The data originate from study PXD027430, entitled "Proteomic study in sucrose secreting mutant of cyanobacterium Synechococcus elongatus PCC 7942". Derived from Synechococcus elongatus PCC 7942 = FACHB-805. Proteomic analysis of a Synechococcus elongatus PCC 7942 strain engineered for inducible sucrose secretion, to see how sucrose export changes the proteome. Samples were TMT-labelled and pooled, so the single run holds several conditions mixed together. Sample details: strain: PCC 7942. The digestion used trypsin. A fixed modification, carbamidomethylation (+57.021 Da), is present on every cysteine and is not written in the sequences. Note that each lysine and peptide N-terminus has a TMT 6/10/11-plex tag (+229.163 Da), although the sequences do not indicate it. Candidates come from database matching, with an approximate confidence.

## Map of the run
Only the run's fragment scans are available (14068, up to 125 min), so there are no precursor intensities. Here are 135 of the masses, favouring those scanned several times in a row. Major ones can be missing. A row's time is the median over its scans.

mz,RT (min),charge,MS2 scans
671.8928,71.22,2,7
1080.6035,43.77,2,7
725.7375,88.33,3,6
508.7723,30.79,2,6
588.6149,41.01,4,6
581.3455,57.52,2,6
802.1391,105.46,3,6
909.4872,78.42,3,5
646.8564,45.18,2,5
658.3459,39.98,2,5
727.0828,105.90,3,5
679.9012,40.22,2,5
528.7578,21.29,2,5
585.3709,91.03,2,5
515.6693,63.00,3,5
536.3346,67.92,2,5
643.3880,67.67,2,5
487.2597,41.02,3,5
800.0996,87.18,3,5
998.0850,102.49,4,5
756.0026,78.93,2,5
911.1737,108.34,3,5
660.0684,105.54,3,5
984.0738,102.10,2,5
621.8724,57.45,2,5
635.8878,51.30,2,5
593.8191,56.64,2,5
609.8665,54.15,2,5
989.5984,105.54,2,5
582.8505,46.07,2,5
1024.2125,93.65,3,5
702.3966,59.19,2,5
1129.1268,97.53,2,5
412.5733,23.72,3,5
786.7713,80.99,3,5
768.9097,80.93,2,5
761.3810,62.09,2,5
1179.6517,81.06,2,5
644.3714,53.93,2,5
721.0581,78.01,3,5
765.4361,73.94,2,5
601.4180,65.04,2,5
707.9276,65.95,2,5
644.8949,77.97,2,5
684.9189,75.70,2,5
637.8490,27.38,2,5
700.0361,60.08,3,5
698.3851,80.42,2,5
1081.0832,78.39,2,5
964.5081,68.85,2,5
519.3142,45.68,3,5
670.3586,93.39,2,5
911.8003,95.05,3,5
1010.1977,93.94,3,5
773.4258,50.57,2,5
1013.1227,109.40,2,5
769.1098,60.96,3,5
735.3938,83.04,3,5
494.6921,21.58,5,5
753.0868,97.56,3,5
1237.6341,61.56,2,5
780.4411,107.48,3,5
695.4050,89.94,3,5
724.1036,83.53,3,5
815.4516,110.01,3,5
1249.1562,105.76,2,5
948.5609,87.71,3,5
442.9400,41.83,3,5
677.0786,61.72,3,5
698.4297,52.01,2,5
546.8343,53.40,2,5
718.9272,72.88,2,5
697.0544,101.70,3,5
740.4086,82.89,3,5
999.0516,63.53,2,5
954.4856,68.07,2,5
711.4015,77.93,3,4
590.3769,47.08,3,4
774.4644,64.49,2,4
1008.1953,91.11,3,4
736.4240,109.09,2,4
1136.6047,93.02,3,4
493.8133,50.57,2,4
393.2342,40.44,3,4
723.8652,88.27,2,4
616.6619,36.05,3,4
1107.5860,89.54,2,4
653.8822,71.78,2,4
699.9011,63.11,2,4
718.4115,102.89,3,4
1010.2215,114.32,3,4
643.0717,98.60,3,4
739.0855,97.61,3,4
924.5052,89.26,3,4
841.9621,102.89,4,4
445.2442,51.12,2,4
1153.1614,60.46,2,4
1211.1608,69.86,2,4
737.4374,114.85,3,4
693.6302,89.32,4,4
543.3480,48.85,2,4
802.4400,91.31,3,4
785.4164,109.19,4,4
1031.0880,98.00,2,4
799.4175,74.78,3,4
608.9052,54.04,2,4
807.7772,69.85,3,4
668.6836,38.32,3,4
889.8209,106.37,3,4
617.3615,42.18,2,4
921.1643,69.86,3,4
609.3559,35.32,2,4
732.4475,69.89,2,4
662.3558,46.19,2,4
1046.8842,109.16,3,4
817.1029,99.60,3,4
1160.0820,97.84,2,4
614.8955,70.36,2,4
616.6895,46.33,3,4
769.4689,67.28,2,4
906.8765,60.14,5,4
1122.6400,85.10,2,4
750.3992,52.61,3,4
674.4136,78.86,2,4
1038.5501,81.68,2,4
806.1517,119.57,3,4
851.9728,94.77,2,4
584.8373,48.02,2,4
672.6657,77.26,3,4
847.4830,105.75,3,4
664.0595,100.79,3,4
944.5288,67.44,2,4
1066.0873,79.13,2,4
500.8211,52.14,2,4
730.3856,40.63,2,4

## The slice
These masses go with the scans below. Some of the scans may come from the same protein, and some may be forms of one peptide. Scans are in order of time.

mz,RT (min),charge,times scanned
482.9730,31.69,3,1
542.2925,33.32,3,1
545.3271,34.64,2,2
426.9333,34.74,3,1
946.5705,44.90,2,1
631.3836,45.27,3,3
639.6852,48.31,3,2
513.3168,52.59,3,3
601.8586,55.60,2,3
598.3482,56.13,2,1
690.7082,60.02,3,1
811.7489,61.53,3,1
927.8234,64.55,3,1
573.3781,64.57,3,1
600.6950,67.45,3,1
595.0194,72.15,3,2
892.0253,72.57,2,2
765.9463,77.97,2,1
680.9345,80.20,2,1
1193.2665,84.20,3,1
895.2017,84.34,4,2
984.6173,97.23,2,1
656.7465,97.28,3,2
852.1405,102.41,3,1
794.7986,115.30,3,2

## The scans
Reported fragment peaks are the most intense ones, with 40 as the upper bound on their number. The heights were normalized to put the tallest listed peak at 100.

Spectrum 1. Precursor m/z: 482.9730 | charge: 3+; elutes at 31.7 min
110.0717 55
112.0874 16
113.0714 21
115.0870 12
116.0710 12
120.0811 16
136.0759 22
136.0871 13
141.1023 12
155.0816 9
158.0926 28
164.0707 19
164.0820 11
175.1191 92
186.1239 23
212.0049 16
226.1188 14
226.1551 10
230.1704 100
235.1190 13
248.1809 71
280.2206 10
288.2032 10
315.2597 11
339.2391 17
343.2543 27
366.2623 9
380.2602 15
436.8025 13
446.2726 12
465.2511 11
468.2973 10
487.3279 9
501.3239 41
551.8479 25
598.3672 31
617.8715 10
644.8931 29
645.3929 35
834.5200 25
Matches:
1) KTALETIGR | 0.99
Fragment matches: 112.0874 [imm. R-NH3] | 158.0926 [y1-NH3] | 175.1191 [y1] | 230.1704 [whole tag] | 380.2602 [b3^2+] | 436.8025 [b4^2+] | 446.2726 [y4] | 501.3239 [b5^2+] | 551.8479 [b6^2+]

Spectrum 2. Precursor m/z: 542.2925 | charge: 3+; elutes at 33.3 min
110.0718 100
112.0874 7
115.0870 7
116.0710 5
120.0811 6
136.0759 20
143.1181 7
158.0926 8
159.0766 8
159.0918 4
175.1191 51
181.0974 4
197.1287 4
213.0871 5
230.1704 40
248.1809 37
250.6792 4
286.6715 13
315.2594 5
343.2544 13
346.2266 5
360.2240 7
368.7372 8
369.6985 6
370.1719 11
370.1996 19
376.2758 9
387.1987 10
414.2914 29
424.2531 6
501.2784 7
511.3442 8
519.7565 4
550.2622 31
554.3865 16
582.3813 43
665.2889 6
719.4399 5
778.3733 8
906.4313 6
Matches:
1) LAPAHQLDYPDR | 0.99
Fragment matches: 110.0718 [imm. H] | 112.0874 [imm. R-NH3] | 136.0759 [imm. Y] | 158.0926 [y1-NH3] | 175.1191 [y1] | 213.0871 [PD internal] | 230.1704 [whole tag] | 315.2594 [a1] | 343.2544 [b1] | 360.2240 [b5^2+] | 370.1719 [y3-NH3] | 387.1987 [y3] | 414.2914 [b2] | 424.2531 [b6^2+] | 511.3442 [b3] | 550.2622 [y4] | 554.3865 [a4] | 582.3813 [b4] | 665.2889 [y5] | 719.4399 [b5] | 778.3733 [y6] | 906.4313 [y7]

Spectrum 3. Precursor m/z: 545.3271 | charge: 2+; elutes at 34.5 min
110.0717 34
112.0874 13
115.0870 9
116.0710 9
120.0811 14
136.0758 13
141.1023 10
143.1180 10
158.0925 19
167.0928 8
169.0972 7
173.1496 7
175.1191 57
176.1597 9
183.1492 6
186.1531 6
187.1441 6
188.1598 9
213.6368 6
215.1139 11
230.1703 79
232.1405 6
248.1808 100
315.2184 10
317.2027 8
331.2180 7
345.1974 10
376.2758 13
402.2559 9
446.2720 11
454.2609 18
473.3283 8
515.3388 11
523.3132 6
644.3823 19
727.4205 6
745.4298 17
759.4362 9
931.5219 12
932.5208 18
Matches:
1) TALETIGR | 0.99
Fragment matches: 112.0874 [imm. R-NH3] | 158.0925 [y1-NH3] | 175.1191 [y1] | 215.1139 [y2-NH3] | 230.1703 [whole tag] | 232.1405 [y2] | 331.2180 [b1] | 402.2559 [b2] | 446.2720 [y4] | 515.3388 [b3] | 644.3823 [b4] | 727.4205 [b5-H2O] | 745.4298 [b5] | 759.4362 [y7]

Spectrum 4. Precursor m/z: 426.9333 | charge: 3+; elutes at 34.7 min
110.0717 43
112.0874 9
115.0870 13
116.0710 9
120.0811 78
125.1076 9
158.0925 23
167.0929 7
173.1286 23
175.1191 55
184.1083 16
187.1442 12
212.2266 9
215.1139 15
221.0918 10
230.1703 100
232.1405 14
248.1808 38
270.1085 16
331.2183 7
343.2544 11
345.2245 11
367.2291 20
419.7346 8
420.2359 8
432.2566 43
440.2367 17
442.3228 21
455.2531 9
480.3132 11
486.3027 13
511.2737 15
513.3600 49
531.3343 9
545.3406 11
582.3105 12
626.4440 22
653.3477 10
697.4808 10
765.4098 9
Matches:
1) LVAIAAAGAHR | 0.99
Fragment matches: 110.0717 [imm. H] | 112.0874 [imm. R-NH3] | 158.0925 [y1-NH3] | 175.1191 [y1] | 230.1703 [whole tag] | 343.2544 [b1] | 440.2367 [y4] | 442.3228 [b2] | 511.2737 [y5] | 513.3600 [b3] | 582.3105 [y6] | 626.4440 [b4] | 653.3477 [y7] | 697.4808 [b5]

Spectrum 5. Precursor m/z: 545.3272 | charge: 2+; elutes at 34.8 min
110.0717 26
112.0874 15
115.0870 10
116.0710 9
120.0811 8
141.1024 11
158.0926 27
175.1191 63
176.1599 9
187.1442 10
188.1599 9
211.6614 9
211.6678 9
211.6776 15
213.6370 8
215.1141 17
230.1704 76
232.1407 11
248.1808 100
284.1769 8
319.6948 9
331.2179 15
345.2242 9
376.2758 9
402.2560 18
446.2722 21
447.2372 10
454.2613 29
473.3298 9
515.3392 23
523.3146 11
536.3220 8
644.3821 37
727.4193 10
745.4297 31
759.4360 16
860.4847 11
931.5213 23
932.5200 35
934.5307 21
The same precursor as scan 3 and at about the same time. Shared peaks include scan 3's b2, b3, b4, b5, y1, y2, y4 and y7.
Matches:
1) TALETIGR | 0.99
Fragment matches: 112.0874 [imm. R-NH3] | 158.0926 [y1-NH3] | 175.1191 [y1] | 215.1141 [y2-NH3] | 230.1704 [whole tag] | 232.1407 [y2] | 331.2179 [b1] | 345.2242 [y3] | 402.2560 [b2] | 446.2722 [y4] | 515.3392 [b3] | 536.3220 [parent-H2O^2+] | 644.3821 [b4] | 727.4193 [b5-H2O] | 745.4297 [b5] | 759.4360 [y7]

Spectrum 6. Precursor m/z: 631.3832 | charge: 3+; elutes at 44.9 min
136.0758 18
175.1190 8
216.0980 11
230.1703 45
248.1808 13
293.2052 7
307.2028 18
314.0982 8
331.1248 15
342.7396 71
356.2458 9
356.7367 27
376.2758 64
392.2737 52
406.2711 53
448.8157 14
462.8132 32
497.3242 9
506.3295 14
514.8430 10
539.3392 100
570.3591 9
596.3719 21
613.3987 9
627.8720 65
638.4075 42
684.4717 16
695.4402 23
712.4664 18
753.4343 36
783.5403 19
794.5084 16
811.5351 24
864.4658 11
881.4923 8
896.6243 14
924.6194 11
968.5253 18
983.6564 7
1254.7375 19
Matches:
1) RVQVVLSQDVYK | 0.99
Fragment matches: 136.0758 [imm. Y] | 216.0980 [SQ internal] | 230.1703 [whole tag] | 307.2028 [b3^2+] | 331.1248 [SQD internal] | 356.7367 [b4^2+] | 376.2758 [y1] | 406.2711 [b5^2+] | 462.8132 [b6^2+] | 497.3242 [b7-H2O^2+] | 506.3295 [b7^2+] | 539.3392 [y2] | 570.3591 [b8^2+] | 596.3719 [b3-NH3] | 613.3987 [b3] | 627.8720 [b9^2+] | 638.4075 [y3] | 684.4717 [a4] | 695.4402 [b4-NH3] | 712.4664 [b4] | 753.4343 [y4] | 783.5403 [a5] | 794.5084 [b5-NH3] | 811.5351 [b5] | 864.4658 [y5-NH3] | 881.4923 [y5] | 896.6243 [a6] | 924.6194 [b6] | 968.5253 [y6] | 1254.7375 [b9]

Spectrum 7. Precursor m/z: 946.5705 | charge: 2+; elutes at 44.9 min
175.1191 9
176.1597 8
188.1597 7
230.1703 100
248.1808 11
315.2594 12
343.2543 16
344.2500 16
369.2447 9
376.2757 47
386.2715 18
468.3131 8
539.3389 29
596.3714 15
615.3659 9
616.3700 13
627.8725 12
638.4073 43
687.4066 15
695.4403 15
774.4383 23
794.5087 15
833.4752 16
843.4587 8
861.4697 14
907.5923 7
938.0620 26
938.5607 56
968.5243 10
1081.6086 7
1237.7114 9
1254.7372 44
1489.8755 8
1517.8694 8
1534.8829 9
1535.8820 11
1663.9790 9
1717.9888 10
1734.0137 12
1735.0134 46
Same neutral mass as scan 6, in a different charge state and at about the same time. Recurring here: scan 6's b9, b9^2+, y1, y2, y3 and y6.
Matches:
1) RVQVVLSQDVYK | 0.99
Fragment matches: 230.1703 [whole tag] | 376.2757 [y1] | 386.2715 [b1] | 468.3131 [b2-NH3] | 539.3389 [y2] | 596.3714 [b3-NH3] | 627.8725 [b9^2+] | 638.4073 [y3] | 695.4403 [b4-NH3] | 794.5087 [b5-NH3] | 907.5923 [b6-NH3] | 938.0620 [parent-NH3^2+] | 938.5607 [parent-NH3^2+ isotope] | 968.5243 [y6] | 1081.6086 [y7] | 1237.7114 [b9-NH3] | 1254.7372 [b9]

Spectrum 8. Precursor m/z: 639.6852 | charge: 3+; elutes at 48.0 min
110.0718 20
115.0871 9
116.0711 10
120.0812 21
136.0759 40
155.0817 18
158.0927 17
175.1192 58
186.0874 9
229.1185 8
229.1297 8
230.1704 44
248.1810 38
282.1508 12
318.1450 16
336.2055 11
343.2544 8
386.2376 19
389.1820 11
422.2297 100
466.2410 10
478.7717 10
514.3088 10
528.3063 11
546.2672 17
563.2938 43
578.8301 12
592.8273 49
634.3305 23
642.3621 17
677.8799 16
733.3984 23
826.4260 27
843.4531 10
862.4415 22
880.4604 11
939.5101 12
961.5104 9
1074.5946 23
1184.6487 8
Matches:
1) LGRDGDLVEVAPGYAR | 0.99
Fragment matches: 136.0759 [imm. Y] | 155.0817 [PG internal] | 158.0927 [y1-NH3] | 175.1192 [y1] | 229.1185 [DL internal] | 229.1297 [y2-NH3] | 230.1704 [whole tag] | 282.1508 [y5^2+] | 318.1450 [PGY internal] | 336.2055 [b4^2+] | 343.2544 [b1] | 389.1820 [APGY internal] | 422.2297 [b6^2+] | 466.2410 [y4] | 478.7717 [b7^2+] | 528.3063 [b8^2+] | 546.2672 [y5-NH3] | 563.2938 [y5] | 592.8273 [b9^2+] | 634.3305 [y6] | 642.3621 [b10^2+] | 677.8799 [b11^2+] | 733.3984 [y7] | 826.4260 [b6-NH3] | 843.4531 [b6] | 862.4415 [y8] | 939.5101 [b7-NH3] | 961.5104 [y9] | 1074.5946 [y10] | 1184.6487 [b9]

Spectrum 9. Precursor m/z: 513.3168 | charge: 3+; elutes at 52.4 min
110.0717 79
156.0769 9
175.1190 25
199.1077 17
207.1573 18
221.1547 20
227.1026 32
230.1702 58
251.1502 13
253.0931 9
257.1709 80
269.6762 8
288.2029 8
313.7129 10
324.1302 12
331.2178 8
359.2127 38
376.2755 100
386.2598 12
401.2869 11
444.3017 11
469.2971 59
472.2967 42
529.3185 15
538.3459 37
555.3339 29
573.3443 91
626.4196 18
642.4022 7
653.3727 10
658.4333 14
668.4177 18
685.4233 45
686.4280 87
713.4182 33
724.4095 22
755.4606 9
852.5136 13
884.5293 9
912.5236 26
Matches:
1) EITLPEIHK | 0.99
Fragment matches: 110.0717 [imm. H] | 199.1077 [PE-CO internal] | 227.1026 [PE internal] | 230.1702 [whole tag] | 251.1502 [IH internal] | 257.1709 [y2^2+] | 313.7129 [y3^2+] | 331.2178 [a1] | 359.2127 [b1] | 376.2755 [y1] | 444.3017 [a2] | 472.2967 [b2] | 555.3339 [b3-H2O] | 573.3443 [b3] | 626.4196 [y3] | 658.4333 [a4] | 668.4177 [b4-H2O] | 686.4280 [b4] | 755.4606 [y4] | 852.5136 [y5] | 884.5293 [a6] | 912.5236 [b6]

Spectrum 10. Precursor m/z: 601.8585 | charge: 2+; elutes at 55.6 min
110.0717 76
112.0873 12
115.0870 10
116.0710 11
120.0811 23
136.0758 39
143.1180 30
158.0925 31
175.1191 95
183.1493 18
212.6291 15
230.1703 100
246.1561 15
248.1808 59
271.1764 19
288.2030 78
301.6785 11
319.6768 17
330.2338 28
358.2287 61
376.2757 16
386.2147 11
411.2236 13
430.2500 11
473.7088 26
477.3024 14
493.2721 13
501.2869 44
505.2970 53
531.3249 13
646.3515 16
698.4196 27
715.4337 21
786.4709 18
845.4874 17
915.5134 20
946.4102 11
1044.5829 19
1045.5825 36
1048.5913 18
Matches:
1) QFPIAELR | 0.99
Fragment matches: 112.0873 [imm. R-NH3] | 120.0811 [imm. F] | 158.0925 [y1-NH3] | 175.1191 [y1] | 230.1703 [whole tag] | 271.1764 [y2-NH3] | 288.2030 [y2] | 330.2338 [a1] | 358.2287 [b1] | 411.2236 [PIAE internal] | 477.3024 [a2] | 505.2970 [b2] | 698.4196 [y6] | 715.4337 [b4] | 786.4709 [b5] | 845.4874 [y7] | 915.5134 [b6]

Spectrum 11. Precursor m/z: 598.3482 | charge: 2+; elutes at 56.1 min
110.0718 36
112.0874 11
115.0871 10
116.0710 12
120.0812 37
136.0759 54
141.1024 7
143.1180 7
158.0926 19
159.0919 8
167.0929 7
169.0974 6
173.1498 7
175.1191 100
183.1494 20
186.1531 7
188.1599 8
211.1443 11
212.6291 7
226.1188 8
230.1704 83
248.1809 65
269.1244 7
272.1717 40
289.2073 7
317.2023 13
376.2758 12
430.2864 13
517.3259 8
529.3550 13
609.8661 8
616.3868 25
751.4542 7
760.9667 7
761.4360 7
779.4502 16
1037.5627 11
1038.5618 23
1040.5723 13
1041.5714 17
Matches:
1) SLVSYLER | 0.99
Fragment matches: 112.0874 [imm. R-NH3] | 136.0759 [imm. Y] | 158.0926 [y1-NH3] | 175.1191 [y1] | 230.1704 [whole tag] | 289.2073 [a1] | 317.2023 [b1] | 430.2864 [b2] | 529.3550 [b3] | 616.3868 [b4] | 751.4542 [a5] | 761.4360 [b5-H2O] | 779.4502 [b5]

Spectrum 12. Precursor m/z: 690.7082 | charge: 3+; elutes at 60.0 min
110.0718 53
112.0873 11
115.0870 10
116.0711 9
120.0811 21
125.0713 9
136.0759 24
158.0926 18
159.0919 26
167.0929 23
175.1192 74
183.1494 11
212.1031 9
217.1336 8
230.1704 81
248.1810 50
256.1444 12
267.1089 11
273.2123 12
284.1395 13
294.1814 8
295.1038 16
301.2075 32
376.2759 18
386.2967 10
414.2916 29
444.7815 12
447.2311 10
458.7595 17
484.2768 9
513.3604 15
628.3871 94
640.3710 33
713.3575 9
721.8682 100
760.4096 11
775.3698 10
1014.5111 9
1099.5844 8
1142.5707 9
Matches:
1) AIVDPWQDRWQTVAR | 0.99
Fragment matches: 112.0873 [imm. R-NH3] | 158.0926 [y1-NH3] | 159.0919 [imm. W] | 175.1192 [y1] | 230.1704 [whole tag] | 256.1444 [PW-CO internal] | 273.2123 [a1] | 284.1395 [PW internal] | 301.2075 [b1] | 386.2967 [a2] | 414.2916 [b2] | 458.7595 [y7^2+] | 513.3604 [b3] | 628.3871 [b4] | 713.3575 [y11-NH3^2+] | 721.8682 [y11^2+] | 760.4096 [y6] | 1014.5111 [y8-NH3] | 1142.5707 [y9-NH3]

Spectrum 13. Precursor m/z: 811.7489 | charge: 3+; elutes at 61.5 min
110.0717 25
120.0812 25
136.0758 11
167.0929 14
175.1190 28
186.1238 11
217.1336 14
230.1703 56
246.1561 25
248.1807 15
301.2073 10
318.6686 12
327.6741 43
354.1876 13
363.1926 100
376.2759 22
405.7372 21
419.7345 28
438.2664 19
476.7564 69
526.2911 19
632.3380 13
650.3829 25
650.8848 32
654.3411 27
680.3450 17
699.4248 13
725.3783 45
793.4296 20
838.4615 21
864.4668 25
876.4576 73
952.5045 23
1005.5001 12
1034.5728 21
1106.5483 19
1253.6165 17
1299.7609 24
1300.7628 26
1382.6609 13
Matches:
1) AHSEAINVEFTEPFSVAEAR | 0.99
Fragment matches: 110.0717 [imm. H] | 120.0812 [imm. F] | 175.1190 [y1] | 230.1703 [whole tag] | 246.1561 [y2] | 301.2073 [b1] | 318.6686 [b4-H2O^2+] | 327.6741 [b4^2+] | 354.1876 [b5-H2O^2+] | 363.1926 [b5^2+] | 419.7345 [b6^2+] | 438.2664 [b2] | 476.7564 [b7^2+] | 526.2911 [b8^2+] | 632.3380 [y6] | 654.3411 [b4] | 725.3783 [b5] | 838.4615 [b6] | 876.4576 [y8] | 952.5045 [b7] | 1005.5001 [y9] | 1106.5483 [y10] | 1253.6165 [y11] | 1382.6609 [y12]

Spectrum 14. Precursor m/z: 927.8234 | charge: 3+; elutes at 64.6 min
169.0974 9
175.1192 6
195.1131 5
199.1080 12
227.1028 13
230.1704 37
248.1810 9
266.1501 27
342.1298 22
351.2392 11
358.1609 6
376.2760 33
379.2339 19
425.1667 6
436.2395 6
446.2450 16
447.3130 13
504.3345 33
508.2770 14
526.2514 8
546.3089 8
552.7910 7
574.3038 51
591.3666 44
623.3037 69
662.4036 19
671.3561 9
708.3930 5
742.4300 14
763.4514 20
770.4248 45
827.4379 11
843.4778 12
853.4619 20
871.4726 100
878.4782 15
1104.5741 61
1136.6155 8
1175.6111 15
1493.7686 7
Matches:
1) SEQPVTPPAIEDIAPEDTASGAK | 0.99
Fragment matches: 169.0974 [PA internal] | 195.1131 [PP internal] | 199.1080 [TP internal] | 227.1028 [PE internal] | 230.1704 [whole tag] | 266.1501 [PPA internal] | 342.1298 [PED internal] | 358.1609 [IED internal] | 376.2760 [y1] | 379.2339 [PPAI internal] | 446.2450 [b2] | 447.3130 [y2] | 504.3345 [y3] | 508.2770 [PPAIE internal] | 526.2514 [PAIED internal] | 546.3089 [a3] | 552.7910 [y9^2+] | 574.3038 [b3] | 591.3666 [y4] | 623.3037 [PPAIED internal] | 662.4036 [y5] | 671.3561 [b4] | 742.4300 [a5] | 763.4514 [y6] | 770.4248 [b5] | 843.4778 [a6] | 853.4619 [b6-H2O] | 871.4726 [b6] | 878.4782 [y7] | 1104.5741 [y9] | 1136.6155 [b9] | 1175.6111 [y10] | 1493.7686 [b12]

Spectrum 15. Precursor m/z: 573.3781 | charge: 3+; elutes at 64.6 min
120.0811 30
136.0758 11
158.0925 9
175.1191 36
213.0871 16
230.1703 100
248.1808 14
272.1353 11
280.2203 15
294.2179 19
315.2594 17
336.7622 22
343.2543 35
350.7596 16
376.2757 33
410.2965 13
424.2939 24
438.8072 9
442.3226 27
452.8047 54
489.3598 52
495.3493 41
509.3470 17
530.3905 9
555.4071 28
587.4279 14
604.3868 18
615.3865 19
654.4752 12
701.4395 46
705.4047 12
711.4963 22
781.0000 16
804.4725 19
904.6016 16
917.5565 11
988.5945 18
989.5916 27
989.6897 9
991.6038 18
Matches:
1) KIFGLPDLK | 0.99
Fragment matches: 120.0811 [imm. F] | 230.1703 [whole tag] | 294.2179 [b1^2+] | 350.7596 [b2^2+] | 376.2757 [y1] | 424.2939 [b3^2+] | 452.8047 [b4^2+] | 489.3598 [y2] | 509.3470 [b5^2+] | 587.4279 [b1] | 604.3868 [y3] | 615.3865 [b7^2+] | 701.4395 [y4] | 904.6016 [b4]
Looks chimeric with: LVLVGFNR (2+), giving 175.1191 [y1] | 442.3226 [b2] | 555.4071 [b3] | 654.4752 [b4] | 705.4047 [y6] | 711.4963 [b5] | 804.4725 [y7]

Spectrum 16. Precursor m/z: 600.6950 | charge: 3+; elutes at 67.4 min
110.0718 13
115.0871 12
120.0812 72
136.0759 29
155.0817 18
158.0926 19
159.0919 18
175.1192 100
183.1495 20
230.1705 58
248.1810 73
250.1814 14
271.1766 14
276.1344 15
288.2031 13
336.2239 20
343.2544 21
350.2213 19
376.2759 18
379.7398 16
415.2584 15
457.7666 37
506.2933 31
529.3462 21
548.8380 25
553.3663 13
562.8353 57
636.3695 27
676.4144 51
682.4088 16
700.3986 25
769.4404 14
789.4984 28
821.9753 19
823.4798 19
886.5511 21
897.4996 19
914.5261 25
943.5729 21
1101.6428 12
Matches:
1) IRAESAGPLFQLLR | 0.99
Fragment matches: 120.0812 [imm. F] | 155.0817 [GP internal] | 158.0926 [y1-NH3] | 175.1192 [y1] | 230.1705 [whole tag] | 250.1814 [b2^2+] | 271.1766 [y2-NH3] | 276.1344 [FQ internal] | 288.2031 [y2] | 343.2544 [b1] | 350.2213 [b4^2+] | 457.7666 [b7^2+] | 506.2933 [b8^2+] | 529.3462 [y4] | 553.3663 [b3-NH3] | 562.8353 [b9^2+] | 636.3695 [b10^2+] | 676.4144 [y5] | 682.4088 [b4-NH3] | 700.3986 [b11^2+] | 769.4404 [b5-NH3] | 789.4984 [y6] | 886.5511 [y7] | 897.4996 [b7-NH3] | 914.5261 [b7] | 943.5729 [y8] | 1101.6428 [y10]

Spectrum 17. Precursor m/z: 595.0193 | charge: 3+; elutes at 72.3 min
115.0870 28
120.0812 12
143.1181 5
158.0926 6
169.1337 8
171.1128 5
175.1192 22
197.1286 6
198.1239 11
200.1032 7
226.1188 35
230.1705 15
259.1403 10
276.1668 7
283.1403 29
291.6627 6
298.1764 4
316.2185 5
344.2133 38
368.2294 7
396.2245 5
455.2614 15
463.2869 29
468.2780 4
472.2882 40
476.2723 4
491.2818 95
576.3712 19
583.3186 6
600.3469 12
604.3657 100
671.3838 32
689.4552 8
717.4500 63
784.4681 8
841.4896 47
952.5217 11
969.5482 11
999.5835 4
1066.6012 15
Matches:
1) NFLLPQGLAQPVTR | 0.99
Fragment matches: 120.0812 [imm. F] | 143.1181 [GL-CO internal] | 158.0926 [y1-NH3] | 169.1337 [PV-CO internal] | 171.1128 [GL internal] | 175.1192 [y1] | 197.1286 [PV internal] | 198.1239 [PQ-CO internal] | 200.1032 [AQ internal] | 226.1188 [PQ internal] | 230.1705 [whole tag] | 259.1403 [y2-NH3] | 276.1668 [y2] | 283.1403 [PQG internal] | 298.1764 [PVT internal] | 316.2185 [a1] | 344.2133 [b1] | 396.2245 [LPQG internal] | 455.2614 [y4-NH3] | 463.2869 [a2] | 472.2882 [y4] | 476.2723 [y9-H2O^2+] | 491.2818 [b2] | 576.3712 [a3] | 583.3186 [y5-NH3] | 600.3469 [y5] | 604.3657 [b3] | 671.3838 [y6] | 689.4552 [a4] | 717.4500 [b4] | 784.4681 [y7] | 841.4896 [y8] | 952.5217 [y9-NH3] | 969.5482 [y9] | 999.5835 [b7] | 1066.6012 [y10]

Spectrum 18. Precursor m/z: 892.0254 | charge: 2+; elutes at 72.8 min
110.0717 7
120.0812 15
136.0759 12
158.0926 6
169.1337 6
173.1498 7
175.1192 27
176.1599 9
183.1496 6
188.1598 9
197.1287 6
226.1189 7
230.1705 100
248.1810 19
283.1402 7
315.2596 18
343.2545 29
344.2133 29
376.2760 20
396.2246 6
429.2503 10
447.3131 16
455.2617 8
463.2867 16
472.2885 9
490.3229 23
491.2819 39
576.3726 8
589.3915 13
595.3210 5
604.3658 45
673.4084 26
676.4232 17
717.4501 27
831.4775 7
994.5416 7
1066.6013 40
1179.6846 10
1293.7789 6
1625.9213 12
Same neutral mass as scan 17, in a different charge state and at about the same time. The peaks in common include that scan's b1, b2, b3, b4, y1, y4 and y10.
Matches:
1) NFLLPQGLAQPVTR | 0.90
Fragment matches: 120.0812 [imm. F] | 158.0926 [y1-NH3] | 169.1337 [PV-CO internal] | 175.1192 [y1] | 197.1287 [PV internal] | 226.1189 [PQ internal] | 230.1705 [whole tag] | 283.1402 [PQG internal] | 344.2133 [b1] | 396.2246 [LPQG internal] | 455.2617 [y4-NH3] | 463.2867 [a2] | 472.2885 [y4] | 491.2819 [b2] | 576.3726 [a3] | 595.3210 [PQGLAQ internal] | 604.3658 [b3] | 717.4501 [b4] | 1066.6013 [y10] | 1179.6846 [y11]

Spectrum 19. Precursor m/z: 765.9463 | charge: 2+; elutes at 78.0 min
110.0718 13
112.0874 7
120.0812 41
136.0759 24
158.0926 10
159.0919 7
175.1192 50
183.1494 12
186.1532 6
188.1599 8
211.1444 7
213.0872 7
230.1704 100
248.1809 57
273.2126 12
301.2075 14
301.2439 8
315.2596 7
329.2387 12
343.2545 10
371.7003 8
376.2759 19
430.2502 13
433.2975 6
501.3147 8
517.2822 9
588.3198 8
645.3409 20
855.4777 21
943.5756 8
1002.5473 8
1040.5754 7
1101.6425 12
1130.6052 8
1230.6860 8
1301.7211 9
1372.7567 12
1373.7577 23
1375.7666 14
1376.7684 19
Relative to scan 16, this peptide measures about 269.19 Da lighter. Shared peaks include scan 16's y1, y8 and y10. Shifted by that mass: scan 16's b7 to 645.3409 (b5 here).
Matches:
1) AESAGPLFQLLR | 0.99
Fragment matches: 112.0874 [imm. R-NH3] | 120.0812 [imm. F] | 158.0926 [y1-NH3] | 175.1192 [y1] | 230.1704 [whole tag] | 273.2126 [a1] | 301.2075 [b1] | 430.2502 [b2] | 517.2822 [b3] | 588.3198 [b4] | 645.3409 [b5] | 855.4777 [b7] | 943.5756 [y8] | 1002.5473 [b8] | 1101.6425 [y10] | 1130.6052 [b9] | 1230.6860 [y11]

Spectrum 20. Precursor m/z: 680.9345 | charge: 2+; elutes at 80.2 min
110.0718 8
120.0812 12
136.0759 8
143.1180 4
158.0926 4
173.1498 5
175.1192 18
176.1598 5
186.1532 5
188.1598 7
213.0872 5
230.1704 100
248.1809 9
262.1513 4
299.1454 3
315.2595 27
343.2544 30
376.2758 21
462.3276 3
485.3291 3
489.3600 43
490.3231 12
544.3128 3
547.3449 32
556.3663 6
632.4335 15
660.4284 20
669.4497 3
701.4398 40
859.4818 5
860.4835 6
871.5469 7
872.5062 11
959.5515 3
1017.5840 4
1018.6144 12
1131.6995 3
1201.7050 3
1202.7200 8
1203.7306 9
Compared with scan 15, this peptide measures about 357.26 Da lighter. The peaks in common include that scan's y1, y2 and y4. Shifted by that mass: that scan's b4 to 547.3449 (b3 here).
Matches:
1) IFGLPDLK | 0.99
Fragment matches: 120.0812 [imm. F] | 213.0872 [PD internal] | 230.1704 [whole tag] | 315.2595 [a1] | 343.2544 [b1] | 376.2758 [y1] | 462.3276 [a2] | 489.3600 [y2] | 490.3231 [b2] | 547.3449 [b3] | 632.4335 [a4] | 660.4284 [b4] | 701.4398 [y4] | 871.5469 [y6] | 872.5062 [b6] | 1018.6144 [y7]

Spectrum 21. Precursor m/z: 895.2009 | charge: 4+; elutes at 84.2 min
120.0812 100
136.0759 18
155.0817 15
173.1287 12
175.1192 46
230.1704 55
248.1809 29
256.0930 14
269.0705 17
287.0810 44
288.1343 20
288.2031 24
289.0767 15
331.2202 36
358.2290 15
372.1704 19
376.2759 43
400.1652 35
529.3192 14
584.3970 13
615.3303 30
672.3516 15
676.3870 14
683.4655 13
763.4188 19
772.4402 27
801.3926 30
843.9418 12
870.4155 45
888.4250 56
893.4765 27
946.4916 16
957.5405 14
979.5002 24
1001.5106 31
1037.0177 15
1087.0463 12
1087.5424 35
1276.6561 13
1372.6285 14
Matches:
1) QAGEGESIFGTVTNGDVAEAIQVATTQEVDRR | 0.90
Fragment matches: 120.0812 [imm. F] | 175.1192 [y1] | 230.1704 [whole tag] | 331.2202 [y2] | 358.2290 [b1] | 615.3303 [b4] | 672.3516 [b5] | 801.3926 [b6] | 843.9418 [y15^2+] | 870.4155 [b7-H2O] | 888.4250 [b7] | 893.4765 [y16^2+] | 979.5002 [y18^2+] | 1001.5106 [b8] | 1087.0463 [y20^2+]

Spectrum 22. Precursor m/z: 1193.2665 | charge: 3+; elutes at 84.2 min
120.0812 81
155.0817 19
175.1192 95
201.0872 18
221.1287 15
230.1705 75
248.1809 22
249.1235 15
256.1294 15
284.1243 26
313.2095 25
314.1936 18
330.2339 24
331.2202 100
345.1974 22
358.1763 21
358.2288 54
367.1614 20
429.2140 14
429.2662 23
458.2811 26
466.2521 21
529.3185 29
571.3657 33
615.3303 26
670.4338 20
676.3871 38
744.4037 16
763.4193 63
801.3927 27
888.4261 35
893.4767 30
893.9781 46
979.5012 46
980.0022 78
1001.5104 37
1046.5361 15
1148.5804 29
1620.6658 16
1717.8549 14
Same neutral mass as scan 21, in a different charge state and at about the same time. Shared peaks include scan 21's b4, b6, b7, b8, y1, y2, y16^2+ and y18^2+.
Matches:
1) QAGEGESIFGTVTNGDVAEAIQVATTQEVDRR | 0.90
Fragment matches: 120.0812 [imm. F] | 175.1192 [y1] | 201.0872 [AE internal] | 230.1705 [whole tag] | 313.2095 [y2-H2O] | 314.1936 [y2-NH3] | 330.2339 [a1] | 331.2202 [y2] | 358.2288 [b1] | 429.2662 [b2] | 615.3303 [b4] | 801.3927 [b6] | 888.4261 [b7] | 893.4767 [y16^2+] | 893.9781 [y16^2+ isotope] | 979.5012 [y18^2+] | 980.0022 [y18^2+ isotope] | 1001.5104 [b8] | 1148.5804 [b9]

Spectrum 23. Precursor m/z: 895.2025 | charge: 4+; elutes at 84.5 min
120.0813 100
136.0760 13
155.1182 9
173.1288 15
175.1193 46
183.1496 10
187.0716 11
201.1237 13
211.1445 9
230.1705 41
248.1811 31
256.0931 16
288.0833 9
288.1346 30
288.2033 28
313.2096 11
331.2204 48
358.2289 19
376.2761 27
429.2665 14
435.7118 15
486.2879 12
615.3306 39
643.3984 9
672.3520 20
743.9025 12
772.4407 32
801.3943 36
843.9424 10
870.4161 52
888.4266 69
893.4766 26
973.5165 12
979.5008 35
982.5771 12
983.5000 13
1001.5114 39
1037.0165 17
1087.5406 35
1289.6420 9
The same neutral mass as scan 22, in a different charge state and at about the same time. The peaks in common include scan 22's b4, b6, b7, b8, y1, y2, y16^2+ and y18^2+.
Matches:
1) QAGEGESIFGTVTNGDVAEAIQVATTQEVDRR | 0.90
Fragment matches: 120.0813 [imm. F] | 173.1288 [SI-CO internal] | 175.1193 [y1] | 187.0716 [GE internal] | 201.1237 [SI internal] | 230.1705 [whole tag] | 313.2096 [y2-H2O] | 331.2204 [y2] | 358.2289 [b1] | 429.2665 [b2] | 486.2879 [b3] | 615.3306 [b4] | 672.3520 [b5] | 743.9025 [y13^2+] | 801.3943 [b6] | 843.9424 [y15^2+] | 870.4161 [b7-H2O] | 888.4266 [b7] | 893.4766 [y16^2+] | 973.5165 [a8] | 979.5008 [y18^2+] | 983.5000 [b8-H2O] | 1001.5114 [b8]

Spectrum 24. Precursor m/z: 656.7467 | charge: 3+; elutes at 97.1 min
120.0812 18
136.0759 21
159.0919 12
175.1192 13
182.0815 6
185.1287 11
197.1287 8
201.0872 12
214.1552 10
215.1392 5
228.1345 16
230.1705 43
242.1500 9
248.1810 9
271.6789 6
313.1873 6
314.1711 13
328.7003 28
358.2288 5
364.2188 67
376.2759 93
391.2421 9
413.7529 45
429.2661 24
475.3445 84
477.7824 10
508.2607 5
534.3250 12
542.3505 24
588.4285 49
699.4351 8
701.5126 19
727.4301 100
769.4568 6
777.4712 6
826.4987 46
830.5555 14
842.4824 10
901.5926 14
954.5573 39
Matches:
1) GAALNAVQIAELLVK | 0.99
Fragment matches: 185.1287 [AL internal] | 201.0872 [AE internal] | 214.1552 [QI-CO internal] | 228.1345 [LN internal] | 230.1705 [whole tag] | 242.1500 [QI internal] | 313.1873 [QIA internal] | 314.1711 [IAE internal] | 358.2288 [b2] | 376.2759 [y1] | 429.2661 [b3] | 475.3445 [y2] | 542.3505 [b4] | 588.4285 [y3] | 699.4351 [a6] | 701.5126 [y4] | 727.4301 [b6] | 826.4987 [b7] | 830.5555 [y5] | 901.5926 [y6] | 954.5573 [b8]

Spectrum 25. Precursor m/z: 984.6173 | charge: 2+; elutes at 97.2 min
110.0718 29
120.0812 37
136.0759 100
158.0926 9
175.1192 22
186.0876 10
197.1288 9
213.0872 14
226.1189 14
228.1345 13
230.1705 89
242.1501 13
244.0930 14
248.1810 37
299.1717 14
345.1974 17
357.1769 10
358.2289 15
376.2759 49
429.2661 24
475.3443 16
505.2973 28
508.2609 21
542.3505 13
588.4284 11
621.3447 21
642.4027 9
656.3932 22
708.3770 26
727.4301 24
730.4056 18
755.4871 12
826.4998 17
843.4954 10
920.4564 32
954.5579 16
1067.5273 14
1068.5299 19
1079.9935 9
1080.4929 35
The same neutral mass as scan 24, in a different charge state and at about the same time. The peaks in common include scan 24's b3, b4, b6, b7, b8, y1, y2 and y3.
Matches:
1) GAALNAVQIAELLVK | 0.99
Fragment matches: 230.1705 [whole tag] | 299.1717 [ALN internal] | 358.2289 [b2] | 376.2759 [y1] | 429.2661 [b3] | 475.3443 [y2] | 542.3505 [b4] | 588.4284 [y3] | 656.3932 [b5] | 727.4301 [b6] | 826.4998 [b7] | 954.5579 [b8]
Looks chimeric with: DYISPDFYELQDAY (2+), giving 508.2609 [b2] | 621.3447 [b3] | 708.3770 [b4] | 920.4564 [b6] | 1067.5273 [b7]

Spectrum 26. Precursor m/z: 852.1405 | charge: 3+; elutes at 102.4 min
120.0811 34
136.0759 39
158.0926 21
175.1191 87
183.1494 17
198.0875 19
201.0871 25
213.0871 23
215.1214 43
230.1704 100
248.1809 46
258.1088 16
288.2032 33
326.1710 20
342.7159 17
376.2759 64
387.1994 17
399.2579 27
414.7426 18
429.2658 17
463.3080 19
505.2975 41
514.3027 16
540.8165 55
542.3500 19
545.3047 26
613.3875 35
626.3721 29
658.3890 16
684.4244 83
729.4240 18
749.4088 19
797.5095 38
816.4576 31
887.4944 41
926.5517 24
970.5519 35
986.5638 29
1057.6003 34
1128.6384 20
Matches:
1) QAIAALETAAEQAAVASAIGAEIR | 0.99
Fragment matches: 158.0926 [y1-NH3] | 175.1191 [y1] | 201.0871 [AE internal] | 230.1704 [whole tag] | 258.1088 [EQ internal] | 288.2032 [y2] | 429.2658 [b2] | 542.3500 [b3] | 545.3047 [y5] | 613.3875 [b4] | 658.3890 [y6] | 684.4244 [b5] | 729.4240 [y7] | 797.5095 [b6] | 816.4576 [y8] | 887.4944 [y9] | 926.5517 [b7] | 986.5638 [y10] | 1057.6003 [y11] | 1128.6384 [y12]

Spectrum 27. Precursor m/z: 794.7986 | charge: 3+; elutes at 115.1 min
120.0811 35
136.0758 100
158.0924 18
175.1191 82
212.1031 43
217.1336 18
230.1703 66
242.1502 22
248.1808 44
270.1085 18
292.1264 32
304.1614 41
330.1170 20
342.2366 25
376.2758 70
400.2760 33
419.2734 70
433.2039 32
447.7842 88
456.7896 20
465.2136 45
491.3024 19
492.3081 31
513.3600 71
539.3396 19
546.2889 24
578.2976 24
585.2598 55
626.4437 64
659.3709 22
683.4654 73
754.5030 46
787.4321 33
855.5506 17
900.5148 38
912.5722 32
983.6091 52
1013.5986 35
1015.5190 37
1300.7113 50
Matches:
1) VAILGATGAVGTELLQILEER | 0.99
Fragment matches: 158.0924 [y1-NH3] | 175.1191 [y1] | 230.1703 [whole tag] | 242.1502 [LQ internal] | 304.1614 [y2] | 400.2760 [b2] | 433.2039 [y3] | 513.3600 [b3] | 546.2889 [y4] | 626.4437 [b4] | 659.3709 [y5] | 683.4654 [b5] | 754.5030 [b6] | 787.4321 [y6] | 855.5506 [b7] | 900.5148 [y7] | 912.5722 [b8] | 983.6091 [b9] | 1013.5986 [y8] | 1300.7113 [y11]

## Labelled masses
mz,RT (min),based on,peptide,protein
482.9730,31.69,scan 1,KTALETIGR,rplI
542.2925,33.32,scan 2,LAPAHQLDYPDR,Methyltransferase type 11 domain-containing protein (Q31QZ1)
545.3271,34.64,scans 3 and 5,TALETIGR,rplI
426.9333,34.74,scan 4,LVAIAAAGAHR,NADPH-dependent FMN reductase-like domain-containing protein (Q31QU4)
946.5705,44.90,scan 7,RVQVVLSQDVYK,rplI
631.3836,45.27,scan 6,RVQVVLSQDVYK,rplI
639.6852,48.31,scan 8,LGRDGDLVEVAPGYAR,rplI
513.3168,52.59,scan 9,EITLPEIHK,rplI
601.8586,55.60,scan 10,QFPIAELR,asd
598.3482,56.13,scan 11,SLVSYLER,NADPH-dependent FMN reductase-like domain-containing protein (Q31QU4)
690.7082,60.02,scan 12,AIVDPWQDRWQTVAR,Methyltransferase type 11 domain-containing protein (Q31QZ1)
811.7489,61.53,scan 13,AHSEAINVEFTEPFSVAEAR,asd
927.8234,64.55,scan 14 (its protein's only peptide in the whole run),SEQPVTPPAIEDIAPEDTASGAK,Chlorophyll synthase (Q31LF5) (rests on one peptide)
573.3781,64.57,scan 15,KIFGLPDLK,asd
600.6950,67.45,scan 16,IRAESAGPLFQLLR,Methyltransferase type 11 domain-containing protein (Q31QZ1)
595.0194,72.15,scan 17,NFLLPQGLAQPVTR,rplI
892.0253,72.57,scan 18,NFLLPQGLAQPVTR,rplI
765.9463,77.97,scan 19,AESAGPLFQLLR,Methyltransferase type 11 domain-containing protein (Q31QZ1)
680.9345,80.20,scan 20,IFGLPDLK,asd
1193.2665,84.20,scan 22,QAGEGESIFGTVTNGDVAEAIQVATTQEVDRR,rplI
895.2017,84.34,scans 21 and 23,QAGEGESIFGTVTNGDVAEAIQVATTQEVDRR,rplI
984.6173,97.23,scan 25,GAALNAVQIAELLVK,asd
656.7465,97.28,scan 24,GAALNAVQIAELLVK,asd
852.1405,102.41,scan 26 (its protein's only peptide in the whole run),QAIAALETAAEQAAVASAIGAEIR,TPR repeat (Q31N44) (rests on one peptide)
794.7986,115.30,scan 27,VAILGATGAVGTELLQILEER,asd

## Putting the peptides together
- Scans 1, 3, 5, 6, 7, 8, 9, 17, 18, 21, 22 and 23: 7 peptides of Large ribosomal subunit protein bL9 (rplI, Q31K30). These scans cover residues 4-45, 73-81 and 87-127 of its 152 residues.
- Scans 2, 12, 16 and 19: 4 peptides of Methyltransferase type 11 domain-containing protein (Synpcc7942_0496, Q31QZ1). These scans cover residues 2-16, 118-129 and 210-223 of its 229 residues.
- Scans 4 and 11: 2 peptides of NADPH-dependent FMN reductase-like domain-containing protein (Synpcc7942_0543, Q31QU4). These scans cover residues 20-30 and 179-186 of its 187 residues.
- Scans 10, 13, 15, 20, 24, 25 and 27: 6 peptides of Aspartate-semialdehyde dehydrogenase (asd, Q31M41). These scans cover residues 16-44, 230-238, 251-270 and 329-343 of its 354 residues.